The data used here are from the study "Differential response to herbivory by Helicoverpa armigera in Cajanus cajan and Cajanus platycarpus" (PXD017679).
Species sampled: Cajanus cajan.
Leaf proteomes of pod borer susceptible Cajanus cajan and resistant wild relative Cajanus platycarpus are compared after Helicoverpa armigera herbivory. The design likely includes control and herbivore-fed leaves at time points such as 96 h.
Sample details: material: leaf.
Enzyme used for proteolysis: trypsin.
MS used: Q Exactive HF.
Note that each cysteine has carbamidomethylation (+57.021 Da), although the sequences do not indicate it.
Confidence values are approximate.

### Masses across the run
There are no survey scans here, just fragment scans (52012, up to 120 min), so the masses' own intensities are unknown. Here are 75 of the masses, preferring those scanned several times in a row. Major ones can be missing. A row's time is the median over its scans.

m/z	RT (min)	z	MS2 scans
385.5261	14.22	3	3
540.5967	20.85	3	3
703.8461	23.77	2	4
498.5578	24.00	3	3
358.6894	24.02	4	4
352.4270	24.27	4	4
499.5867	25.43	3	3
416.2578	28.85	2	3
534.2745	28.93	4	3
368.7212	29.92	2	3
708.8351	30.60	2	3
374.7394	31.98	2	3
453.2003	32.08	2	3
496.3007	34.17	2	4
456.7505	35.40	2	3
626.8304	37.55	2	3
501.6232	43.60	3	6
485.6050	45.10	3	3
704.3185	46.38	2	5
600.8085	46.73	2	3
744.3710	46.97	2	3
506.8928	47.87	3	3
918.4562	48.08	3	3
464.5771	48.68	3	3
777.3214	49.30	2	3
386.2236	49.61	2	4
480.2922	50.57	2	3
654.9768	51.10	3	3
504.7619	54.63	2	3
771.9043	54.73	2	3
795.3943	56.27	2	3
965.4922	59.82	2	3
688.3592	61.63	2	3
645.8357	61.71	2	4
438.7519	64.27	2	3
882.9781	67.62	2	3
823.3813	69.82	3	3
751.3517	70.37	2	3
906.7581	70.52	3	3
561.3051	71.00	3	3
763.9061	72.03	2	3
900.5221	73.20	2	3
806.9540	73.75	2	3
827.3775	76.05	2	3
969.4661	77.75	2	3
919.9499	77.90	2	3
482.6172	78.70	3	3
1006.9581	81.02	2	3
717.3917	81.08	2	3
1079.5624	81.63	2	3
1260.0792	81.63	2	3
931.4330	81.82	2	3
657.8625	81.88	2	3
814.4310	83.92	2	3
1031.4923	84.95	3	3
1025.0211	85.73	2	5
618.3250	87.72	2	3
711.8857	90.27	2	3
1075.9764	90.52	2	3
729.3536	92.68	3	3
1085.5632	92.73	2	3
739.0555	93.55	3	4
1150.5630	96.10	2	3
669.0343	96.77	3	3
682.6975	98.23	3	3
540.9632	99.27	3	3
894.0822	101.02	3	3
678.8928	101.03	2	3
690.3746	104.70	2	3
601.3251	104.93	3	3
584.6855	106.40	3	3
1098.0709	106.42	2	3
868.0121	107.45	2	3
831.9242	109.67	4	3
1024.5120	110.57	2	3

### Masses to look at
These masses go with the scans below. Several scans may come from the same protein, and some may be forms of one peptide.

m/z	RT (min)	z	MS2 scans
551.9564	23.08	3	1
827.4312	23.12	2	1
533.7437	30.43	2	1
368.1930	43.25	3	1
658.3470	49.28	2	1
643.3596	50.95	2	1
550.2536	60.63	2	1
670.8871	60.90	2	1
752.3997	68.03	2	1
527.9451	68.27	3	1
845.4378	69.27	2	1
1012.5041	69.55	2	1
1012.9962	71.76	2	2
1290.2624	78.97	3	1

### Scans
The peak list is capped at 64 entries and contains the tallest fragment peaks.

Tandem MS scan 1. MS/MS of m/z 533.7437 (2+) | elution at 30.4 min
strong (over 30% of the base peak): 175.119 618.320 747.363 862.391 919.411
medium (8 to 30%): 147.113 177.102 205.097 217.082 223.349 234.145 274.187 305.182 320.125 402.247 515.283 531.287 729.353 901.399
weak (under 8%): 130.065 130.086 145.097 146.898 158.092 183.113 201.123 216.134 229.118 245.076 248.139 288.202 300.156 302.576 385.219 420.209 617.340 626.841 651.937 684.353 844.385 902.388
First choice: FGDESEQVR
Estimated confidence: near certain
Source protein: RNA-binding post-transcriptional regulator csx1 (KK1_004485, A0A151STW6)
Fragment ions: 158.092 is y1-NH3, 175.119 is y1, 177.102 is a2, 205.097 is b2, 217.082 is ES internal, 245.076 is DE internal, 274.187 is y2, 320.125 is b3, 385.219 is y3-NH3, 402.247 is y3, 531.287 is y4, 618.320 is y5, 729.353 is y6-H2O, 747.363 is y6, 844.385 is y7-H2O, 862.391 is y7, 901.399 is y8-H2O, 902.388 is y8-NH3, 919.411 is y8

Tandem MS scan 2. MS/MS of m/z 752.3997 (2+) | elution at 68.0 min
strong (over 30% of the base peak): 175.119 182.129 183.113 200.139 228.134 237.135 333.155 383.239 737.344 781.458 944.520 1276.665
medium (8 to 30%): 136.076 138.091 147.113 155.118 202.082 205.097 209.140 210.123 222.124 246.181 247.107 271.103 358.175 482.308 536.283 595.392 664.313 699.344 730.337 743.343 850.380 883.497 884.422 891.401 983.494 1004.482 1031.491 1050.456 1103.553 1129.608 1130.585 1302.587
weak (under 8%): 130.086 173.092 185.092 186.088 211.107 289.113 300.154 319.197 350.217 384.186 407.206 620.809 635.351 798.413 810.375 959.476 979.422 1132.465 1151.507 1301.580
First choice: QVFGQYGELVHVK
Estimated confidence: near certain
Source protein: RNA-binding post-transcriptional regulator csx1 (KK1_004485, A0A151STW6)
Fragment ions: 130.086 is y1-NH3, 136.076 is imm. Y, 147.113 is y1, 186.088 is GQ internal, 200.139 is a2, 205.097 is FG internal, 209.140 is VH-CO internal, 210.123 is b2-H2O, 211.107 is b2-NH3, 228.134 is b2, 237.135 is VH internal, 246.181 is y2, 300.154 is GEL internal, 333.155 is FGQ internal, 350.217 is LVH internal, 358.175 is b3-NH3, 383.239 is y3, 482.308 is y4, 595.392 is y5, 620.809 is b11-H2O²⁺, 781.458 is y7, 891.401 is b8-H2O, 944.520 is y8, 1004.482 is b9-H2O, 1103.553 is b10-H2O, 1129.608 is y10, 1276.665 is y11

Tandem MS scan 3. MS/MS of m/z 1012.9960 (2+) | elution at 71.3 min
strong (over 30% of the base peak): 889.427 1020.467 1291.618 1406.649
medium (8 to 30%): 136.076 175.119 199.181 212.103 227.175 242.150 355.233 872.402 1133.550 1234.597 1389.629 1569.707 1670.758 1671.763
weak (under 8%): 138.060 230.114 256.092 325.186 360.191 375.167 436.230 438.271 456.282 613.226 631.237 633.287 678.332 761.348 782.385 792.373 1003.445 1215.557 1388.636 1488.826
First choice: ILQTYN[Deamidated]GTIMPNGGQNFR
Estimated confidence: near certain
Source protein: RNA-binding post-transcriptional regulator csx1 (KK1_004485, A0A151STW6)
Fragment ions: 136.076 is imm. Y, 175.119 is y1, 199.181 is a2, 212.103 is PN internal, 227.175 is b2, 230.114 is QT internal, 242.150 is LQ internal, 355.233 is b3, 436.230 is y3, 438.271 is b4-H2O, 456.282 is b4, 678.332 is y6, 792.373 is y7, 872.402 is y8-NH3, 889.427 is y8, 1003.445 is y9-NH3, 1020.467 is y9, 1133.550 is y10, 1234.597 is y11, 1291.618 is y12, 1388.636 is y13-H2O, 1389.629 is y13-NH3, 1406.649 is y13, 1569.707 is y14, 1670.758 is y15, 1671.763 is y15 M+1

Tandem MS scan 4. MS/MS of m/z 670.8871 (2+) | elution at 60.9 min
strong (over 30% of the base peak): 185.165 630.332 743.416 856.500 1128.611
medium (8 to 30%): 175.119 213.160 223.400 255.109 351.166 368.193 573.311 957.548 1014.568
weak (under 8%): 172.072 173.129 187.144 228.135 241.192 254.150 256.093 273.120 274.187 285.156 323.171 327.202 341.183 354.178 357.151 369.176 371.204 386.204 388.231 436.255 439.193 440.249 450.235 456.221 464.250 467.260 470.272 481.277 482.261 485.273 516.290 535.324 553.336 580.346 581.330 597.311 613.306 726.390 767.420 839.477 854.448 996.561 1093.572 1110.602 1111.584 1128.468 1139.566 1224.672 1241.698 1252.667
First choice: VLNGTLLGGQNVR
Estimated confidence: near certain
Source protein: RNA-binding post-transcriptional regulator csx1 (KK1_004485, A0A151STW6)
Fragment ions: 172.072 is NG internal, 175.119 is y1, 185.165 is a2, 213.160 is b2, 228.135 is LN internal, 255.109 is NGT-H2O internal, 273.120 is NGT internal, 274.187 is y2, 285.156 is LNG internal, 327.202 is b3, 357.151 is GGQN internal, 371.204 is y3-NH3, 386.204 is LNGT internal, 388.231 is y3, 467.260 is b5-H2O, 470.272 is y9-H2O²⁺, 485.273 is b5, 516.290 is y4, 573.311 is y5, 580.346 is b6-H2O, 581.330 is b6-NH3, 613.306 is y6-NH3, 630.332 is y6, 726.390 is y7-NH3, 743.416 is y7, 839.477 is y8-NH3, 856.500 is y8, 957.548 is y9, 996.561 is y10-H2O, 1014.568 is y10, 1110.602 is y11-H2O, 1111.584 is y11-NH3, 1128.611 is y11, 1224.672 is y12-NH3, 1241.698 is y12

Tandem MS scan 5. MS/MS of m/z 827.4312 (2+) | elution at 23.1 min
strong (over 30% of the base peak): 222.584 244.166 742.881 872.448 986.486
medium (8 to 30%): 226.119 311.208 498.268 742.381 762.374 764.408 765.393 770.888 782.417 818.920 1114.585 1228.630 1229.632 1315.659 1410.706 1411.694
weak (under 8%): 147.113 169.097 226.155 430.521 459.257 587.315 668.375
First choice: IGPASNKNPSTQSQPK
Estimated confidence: near certain
Source protein: RNA-binding post-transcriptional regulator csx1 (KK1_004485, A0A151STW6)
Fragment ions: 147.113 is y1, 169.097 is PA internal, 226.119 is QP internal, 226.155 is y2-H2O, 244.166 is y2, 459.257 is y4, 498.268 is PASNK internal, 587.315 is y5, 668.375 is b7, 742.381 is y14²⁺, 742.881 is y14²⁺ M+1, 762.374 is y15-NH3²⁺, 764.408 is b8-H2O, 765.393 is b8-NH3, 770.888 is y15²⁺, 782.417 is b8, 818.920 is p-NH3²⁺, 872.448 is y8, 986.486 is y9, 1114.585 is y10, 1228.630 is y11, 1229.632 is y11 M+1, 1315.659 is y12, 1410.706 is b14

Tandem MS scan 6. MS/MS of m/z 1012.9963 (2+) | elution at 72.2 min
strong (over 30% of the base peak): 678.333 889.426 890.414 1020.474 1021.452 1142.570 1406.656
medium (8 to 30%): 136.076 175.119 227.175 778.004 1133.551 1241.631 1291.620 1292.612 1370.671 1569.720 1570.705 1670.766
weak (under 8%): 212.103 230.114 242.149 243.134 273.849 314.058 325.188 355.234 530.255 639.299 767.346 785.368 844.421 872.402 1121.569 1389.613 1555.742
Same precursor as scan 3. Recurring here: that scan's y6, y8, y9, y10, y12, y13, y14 and y15.
First choice: ILQTYN[Deamidated]GTIMPNGGQNFR
Estimated confidence: toss-up
Lower-ranked matches: ILQTYNGTIMPN[Deamidated]GGQNFR (long shot)
These differ only in where the modification sits.
Source protein: RNA-binding post-transcriptional regulator csx1 (KK1_004485, A0A151STW6), if the peptide is right
Fragment ions under the best match: 136.076 is imm. Y, 175.119 is y1, 212.103 is PN internal, 227.175 is b2, 230.114 is QT internal, 242.149 is LQ internal, 355.234 is b3, 678.333 is y6, 785.368 is y14²⁺, 872.402 is y8-NH3, 889.426 is y8, 1020.474 is y9, 1133.551 is y10, 1291.620 is y12, 1389.613 is y13-NH3, 1406.656 is y13, 1569.720 is y14, 1670.766 is y15

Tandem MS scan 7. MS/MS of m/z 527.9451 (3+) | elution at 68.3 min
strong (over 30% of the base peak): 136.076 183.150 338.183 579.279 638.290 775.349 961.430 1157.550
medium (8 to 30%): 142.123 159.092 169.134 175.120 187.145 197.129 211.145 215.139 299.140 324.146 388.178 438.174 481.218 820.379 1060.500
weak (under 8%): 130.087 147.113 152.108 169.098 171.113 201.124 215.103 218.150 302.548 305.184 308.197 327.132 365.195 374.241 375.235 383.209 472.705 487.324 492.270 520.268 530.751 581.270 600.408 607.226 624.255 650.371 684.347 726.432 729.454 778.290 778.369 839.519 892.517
First choice: ITPLPVWHGQDYR
Estimated confidence: near certain
Source protein: Hydrolase C777.06c family (KK1_000507, A0A151SHQ2)
Fragment ions: 136.076 is imm. Y, 159.092 is imm. W, 175.120 is y1, 183.150 is PL-CO internal, 187.145 is a2, 197.129 is b2-H2O, 211.145 is PL internal, 215.139 is b2, 308.197 is PLP internal, 324.146 is WH internal, 338.183 is y2, 383.209 is PVW internal, 388.178 is y6²⁺, 438.174 is HGQD internal, 472.705 is y7-NH3²⁺, 481.218 is y7²⁺, 520.268 is PVWH internal, 530.751 is y8²⁺, 579.279 is y9²⁺, 581.270 is y4, 638.290 is y5, 684.347 is y11²⁺, 775.349 is y6, 961.430 is y7, 1060.500 is y8, 1157.550 is y9
Apparently also in the isolation window: YYEILGVAK [z=2] - 147.113 is y1, 218.150 is y2, 327.132 is b2, 374.241 is y4, 487.324 is y5, 600.408 is y6, 729.454 is y7, 892.517 is y8

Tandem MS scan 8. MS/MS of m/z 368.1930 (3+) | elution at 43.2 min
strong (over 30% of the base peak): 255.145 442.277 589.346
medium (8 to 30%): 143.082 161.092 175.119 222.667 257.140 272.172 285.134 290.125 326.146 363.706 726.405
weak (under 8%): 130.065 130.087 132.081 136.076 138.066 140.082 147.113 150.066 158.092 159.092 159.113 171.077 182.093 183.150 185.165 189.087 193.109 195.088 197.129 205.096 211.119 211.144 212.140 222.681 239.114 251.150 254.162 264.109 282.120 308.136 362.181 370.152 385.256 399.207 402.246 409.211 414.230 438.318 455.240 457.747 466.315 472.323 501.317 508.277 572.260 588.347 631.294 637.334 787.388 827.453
First choice: STSTHFGLPR
Estimated confidence: near certain
Source protein: Hydrolase C777.06c family (KK1_000507, A0A151SHQ2)
Fragment ions: 158.092 is y1-NH3, 161.092 is a2, 171.077 is b2-H2O, 175.119 is y1, 183.150 is LP-CO internal, 189.087 is b2, 205.096 is FG internal, 211.119 is TH-CO internal, 211.144 is LP internal, 239.114 is TH internal, 254.162 is y2-H2O, 255.145 is y2-NH3, 257.140 is HF-CO internal, 272.172 is y2, 285.134 is HF internal, 308.136 is STH-H2O internal, 326.146 is STH internal, 363.706 is y6²⁺, 385.256 is y3, 414.230 is y7²⁺, 442.277 is y4, 455.240 is HFGL internal, 457.747 is y8²⁺, 589.346 is y5, 726.405 is y6, 827.453 is y7

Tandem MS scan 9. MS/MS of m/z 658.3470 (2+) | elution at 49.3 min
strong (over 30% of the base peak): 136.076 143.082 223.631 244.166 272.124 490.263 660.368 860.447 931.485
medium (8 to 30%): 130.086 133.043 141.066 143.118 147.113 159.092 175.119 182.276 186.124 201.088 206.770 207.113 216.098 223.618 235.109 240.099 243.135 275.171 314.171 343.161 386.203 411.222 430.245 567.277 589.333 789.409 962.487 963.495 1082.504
First choice: AAELAAEAVSQAGK
Estimated confidence: near certain
Source protein: Agenet domain-containing protein (KK1_001584, A0A151SKU1)
Fragment ions: 130.086 is y1-NH3, 143.082 is b2, 147.113 is y1, 186.124 is y2-H2O, 201.088 is AE internal, 216.098 is SQ internal, 243.135 is EL internal, 272.124 is b3, 275.171 is y3, 314.171 is AEL internal, 343.161 is AAEA internal, 386.203 is y4-NH3, 490.263 is y5, 589.333 is y6, 660.368 is y7, 789.409 is y8, 860.447 is y9, 931.485 is y10

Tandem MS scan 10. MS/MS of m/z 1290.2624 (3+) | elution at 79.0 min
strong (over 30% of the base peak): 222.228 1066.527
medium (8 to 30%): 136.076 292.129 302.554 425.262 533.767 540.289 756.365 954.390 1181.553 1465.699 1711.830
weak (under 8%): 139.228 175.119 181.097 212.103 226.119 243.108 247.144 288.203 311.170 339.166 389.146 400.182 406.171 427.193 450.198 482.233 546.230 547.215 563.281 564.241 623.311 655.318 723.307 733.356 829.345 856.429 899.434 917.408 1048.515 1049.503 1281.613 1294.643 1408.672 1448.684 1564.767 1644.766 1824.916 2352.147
First choice: ASYQNPQGAQNENDPNNTTIFVGNLDPNVTDDHLR
Estimated confidence: near certain
Source protein: RNA-binding post-transcriptional regulator csx1 (KK1_004485, A0A151STW6)
Fragment ions: 136.076 is imm. Y, 175.119 is y1, 212.103 is NP internal, 226.119 is PQ internal, 243.108 is QN internal, 247.144 is FV internal, 288.203 is y2, 292.129 is YQ internal, 311.170 is PNV internal, 400.182 is GNLD internal, 406.171 is YQN internal, 425.262 is y3, 427.193 is PNNT internal, 450.198 is b4, 482.233 is PQGAQ internal, 533.767 is y9²⁺, 540.289 is y4, 546.230 is b5-H2O, 547.215 is b5-NH3, 564.241 is b5, 655.318 is y5, 733.356 is y13²⁺, 756.365 is y6, 829.345 is b8-NH3, 856.429 is y15²⁺, 917.408 is b9, 1048.515 is y9-H2O, 1049.503 is y9-NH3, 1066.527 is y9, 1181.553 is y10, 1294.643 is y11, 1408.672 is y12, 1448.684 is y13-NH3, 1465.699 is y13, 1564.767 is y14, 1644.766 is y30-NH3²⁺, 1711.830 is y15, 1824.916 is y16, 2352.147 is y21

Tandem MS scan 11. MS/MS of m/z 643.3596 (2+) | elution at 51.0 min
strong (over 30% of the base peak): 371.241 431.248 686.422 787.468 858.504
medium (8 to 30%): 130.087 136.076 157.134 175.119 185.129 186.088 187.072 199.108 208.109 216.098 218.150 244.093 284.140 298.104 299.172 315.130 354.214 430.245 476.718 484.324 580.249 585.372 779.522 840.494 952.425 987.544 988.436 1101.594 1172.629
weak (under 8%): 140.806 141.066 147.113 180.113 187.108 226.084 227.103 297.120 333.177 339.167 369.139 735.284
First choice: IANEATTTLPVR
Estimated confidence: near certain
Source protein: Agenet domain-containing protein (KK1_001584, A0A151SKU1)
Fragment ions: 157.134 is a2, 175.119 is y1, 185.129 is b2, 186.088 is AN internal, 216.098 is NE-CO internal, 226.084 is NE-H2O internal, 244.093 is NE internal, 297.120 is ANE-H2O internal, 299.172 is b3, 315.130 is ANE internal, 354.214 is y3-NH3, 371.241 is y3, 484.324 is y4, 585.372 is y5, 686.422 is y6, 787.468 is y7, 840.494 is y8-H2O, 858.504 is y8, 987.544 is y9, 1101.594 is y10, 1172.629 is y11

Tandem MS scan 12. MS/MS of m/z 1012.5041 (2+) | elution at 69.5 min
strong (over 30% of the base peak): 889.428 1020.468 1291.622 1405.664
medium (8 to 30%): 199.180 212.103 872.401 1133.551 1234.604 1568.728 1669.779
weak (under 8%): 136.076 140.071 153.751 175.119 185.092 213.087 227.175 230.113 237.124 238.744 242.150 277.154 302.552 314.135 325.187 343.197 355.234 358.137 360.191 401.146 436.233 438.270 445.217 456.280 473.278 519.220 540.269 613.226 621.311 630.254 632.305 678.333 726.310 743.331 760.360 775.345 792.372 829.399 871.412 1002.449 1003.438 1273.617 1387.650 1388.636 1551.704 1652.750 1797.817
Compared with scan 3, the neutral mass is about 0.98 Da lighter. Shared peaks include scan 3's y3, y6, y7, y8, y9, y10, y11 and y12. Shifted by that mass: scan 3's y13 to 1405.664, y14 to 1568.728, y15 to 1669.779.
First choice: ILQTYNGTIMPNGGQNFR
Estimated confidence: near certain
Source protein: RNA-binding post-transcriptional regulator csx1 (KK1_004485, A0A151STW6)
Fragment ions: 136.076 is imm. Y, 175.119 is y1, 199.180 is a2, 212.103 is PN internal, 227.175 is b2, 230.113 is QT internal, 242.150 is LQ internal, 325.187 is LQT-H2O internal, 343.197 is LQT internal, 355.234 is b3, 436.233 is y3, 438.270 is b4-H2O, 456.280 is b4, 621.311 is y5, 678.333 is y6, 775.345 is y7-NH3, 792.372 is y7, 872.401 is y8-NH3, 889.428 is y8, 1003.438 is y9-NH3, 1020.468 is y9, 1133.551 is y10, 1234.604 is y11, 1273.617 is y12-H2O, 1291.622 is y12, 1387.650 is y13-H2O, 1388.636 is y13-NH3, 1405.664 is y13, 1551.704 is y14-NH3, 1568.728 is y14, 1652.750 is y15-NH3, 1669.779 is y15

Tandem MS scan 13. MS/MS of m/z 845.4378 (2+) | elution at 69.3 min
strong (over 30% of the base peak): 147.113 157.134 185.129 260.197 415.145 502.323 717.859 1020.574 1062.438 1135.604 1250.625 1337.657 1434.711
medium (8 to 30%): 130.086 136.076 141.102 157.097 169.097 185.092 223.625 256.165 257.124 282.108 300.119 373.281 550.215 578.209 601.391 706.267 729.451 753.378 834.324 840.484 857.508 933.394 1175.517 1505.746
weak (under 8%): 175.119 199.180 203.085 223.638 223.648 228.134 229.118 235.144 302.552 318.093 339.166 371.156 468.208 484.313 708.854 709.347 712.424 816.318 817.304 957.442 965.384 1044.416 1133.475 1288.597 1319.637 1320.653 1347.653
First choice: ALAPSDDYQQVEIIK
Estimated confidence: near certain
Source protein: DUF1262 family protein (KK1_015739, A0A151SZQ8)
Fragment ions: 130.086 is y1-NH3, 136.076 is imm. Y, 141.102 is AP-CO internal, 147.113 is y1, 157.097 is PS-CO internal, 157.134 is a2, 169.097 is AP internal, 185.092 is PS internal, 185.129 is b2, 228.134 is QV internal, 229.118 is VE internal, 256.165 is b3, 257.124 is QQ internal, 260.197 is y2, 282.108 is PSD-H2O internal, 300.119 is PSD internal, 318.093 is SDD internal, 371.156 is APSD internal, 373.281 is y3, 415.145 is PSDD internal, 484.313 is y4-H2O, 502.323 is y4, 578.209 is PSDDY internal, 601.391 is y5, 706.267 is PSDDYQ internal, 708.854 is y12-H2O²⁺, 709.347 is y12-NH3²⁺, 712.424 is y6-NH3, 717.859 is y12²⁺, 729.451 is y6, 753.378 is y13²⁺, 840.484 is y7-NH3, 857.508 is y7, 1020.574 is y8, 1135.604 is y9, 1250.625 is y10, 1319.637 is y11-H2O, 1337.657 is y11, 1434.711 is y12, 1505.746 is y13

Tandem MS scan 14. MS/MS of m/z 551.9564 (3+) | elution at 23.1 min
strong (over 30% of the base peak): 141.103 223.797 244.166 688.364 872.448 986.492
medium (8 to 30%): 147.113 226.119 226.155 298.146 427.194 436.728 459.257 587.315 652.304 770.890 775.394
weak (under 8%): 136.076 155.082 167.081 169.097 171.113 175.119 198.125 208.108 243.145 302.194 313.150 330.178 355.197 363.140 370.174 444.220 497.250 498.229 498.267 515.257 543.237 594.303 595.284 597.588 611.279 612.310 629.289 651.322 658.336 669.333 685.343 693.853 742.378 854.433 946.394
Same neutral mass as scan 5, at another charge and at about the same time. Shared peaks include that scan's y1, y2, y4, y5, y8, y9, y14²⁺ and y15²⁺.
First choice: IGPASNKNPSTQSQPK
Estimated confidence: near certain
Source protein: RNA-binding post-transcriptional regulator csx1 (KK1_004485, A0A151STW6)
Fragment ions: 141.103 is PA-CO internal, 147.113 is y1, 155.082 is GP internal, 169.097 is PA internal, 171.113 is b2, 198.125 is QP-CO internal, 226.119 is QP internal, 226.155 is y2-H2O, 243.145 is NK internal, 244.166 is y2, 313.150 is SQP internal, 330.178 is SNK internal, 355.197 is y3-NH3, 370.174 is PASN internal, 436.728 is y8²⁺, 444.220 is SNKN internal, 459.257 is y4, 498.267 is PASNK internal, 587.315 is y5, 612.310 is PASNKN internal, 629.289 is PSTQSQ internal, 658.336 is y12²⁺, 685.343 is y13-NH3²⁺, 688.364 is y6, 693.853 is y13²⁺, 742.378 is y14²⁺, 770.890 is y15²⁺, 775.394 is y7, 854.433 is y8-H2O, 872.448 is y8, 986.492 is y9

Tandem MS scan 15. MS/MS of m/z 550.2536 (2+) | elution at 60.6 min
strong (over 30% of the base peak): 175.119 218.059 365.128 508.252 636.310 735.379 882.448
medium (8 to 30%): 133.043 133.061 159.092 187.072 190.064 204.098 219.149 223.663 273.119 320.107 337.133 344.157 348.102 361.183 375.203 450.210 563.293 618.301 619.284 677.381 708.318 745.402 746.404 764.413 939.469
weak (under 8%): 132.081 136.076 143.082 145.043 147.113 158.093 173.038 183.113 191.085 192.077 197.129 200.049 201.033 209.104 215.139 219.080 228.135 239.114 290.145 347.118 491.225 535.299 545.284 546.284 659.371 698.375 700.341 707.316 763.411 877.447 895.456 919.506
First choice: CGFVQFADR
Estimated confidence: near certain
Source protein: RNA-binding post-transcriptional regulator csx1 (KK1_004485, A0A151STW6)
Fragment ions: 133.043 is a1, 158.093 is y1-NH3, 175.119 is y1, 187.072 is AD internal, 190.064 is a2, 200.049 is b2-H2O, 218.059 is b2, 228.135 is VQ internal, 273.119 is y2-NH3, 290.145 is y2, 337.133 is a3, 344.157 is y3-NH3, 347.118 is b3-H2O, 361.183 is y3, 365.128 is b3, 375.203 is FVQ internal, 491.225 is y4-NH3, 508.252 is y4, 618.301 is y5-H2O, 619.284 is y5-NH3, 636.310 is y5, 735.379 is y6, 882.448 is y7, 939.469 is y8

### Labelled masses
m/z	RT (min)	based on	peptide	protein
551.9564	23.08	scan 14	IGPASNKNPSTQSQPK	RNA-binding post-transcriptional regulator csx1 (A0A151STW6)
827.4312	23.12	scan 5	IGPASNKNPSTQSQPK	RNA-binding post-transcriptional regulator csx1 (A0A151STW6)
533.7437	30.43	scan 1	FGDESEQVR	RNA-binding post-transcriptional regulator csx1 (A0A151STW6)
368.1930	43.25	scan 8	STSTHFGLPR	Hydrolase C777.06c family (A0A151SHQ2)
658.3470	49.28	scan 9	AAELAAEAVSQAGK	Agenet domain-containing protein (A0A151SKU1)
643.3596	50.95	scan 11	IANEATTTLPVR	Agenet domain-containing protein (A0A151SKU1)
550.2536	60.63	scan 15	CGFVQFADR	RNA-binding post-transcriptional regulator csx1 (A0A151STW6)
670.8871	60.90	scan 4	VLNGTLLGGQNVR	RNA-binding post-transcriptional regulator csx1 (A0A151STW6)
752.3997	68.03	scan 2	QVFGQYGELVHVK	RNA-binding post-transcriptional regulator csx1 (A0A151STW6)
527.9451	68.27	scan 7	ITPLPVWHGQDYR	Hydrolase C777.06c family (A0A151SHQ2)
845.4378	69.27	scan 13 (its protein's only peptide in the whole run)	ALAPSDDYQQVEIIK	DUF1262 family protein (A0A151SZQ8) (rests on one peptide)
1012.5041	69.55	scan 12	ILQTYNGTIMPNGGQNFR	RNA-binding post-transcriptional regulator csx1 (A0A151STW6)
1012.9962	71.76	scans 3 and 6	ILQTYN[Deamidated]GTIMPNGGQNFR	RNA-binding post-transcriptional regulator csx1 (A0A151STW6)
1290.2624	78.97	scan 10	ASYQNPQGAQNENDPNNTTIFVGNLDPNVTDDHLR	RNA-binding post-transcriptional regulator csx1 (A0A151STW6)

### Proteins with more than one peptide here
- Scans 1, 2, 3, 4, 5, 10, 12, 14 and 15: 7 peptides of RNA-binding post-transcriptional regulator csx1 (KK1_004485, A0A151STW6). These scans cover residues 121-138, 206-214, 231-294, 301-309 and 318-330 of its 397 residues. Scan 6 may belong here too.
- Scans 7 and 8: 2 peptides of Hydrolase C777.06c family (KK1_000507, A0A151SHQ2). These scans cover residues 212-224 and 266-275 of its 330 residues.
- Scans 9 and 11: 2 peptides of Agenet domain-containing protein (KK1_001584, A0A151SKU1). These scans cover residues 509-520 and 1333-1346 of its 1938 residues.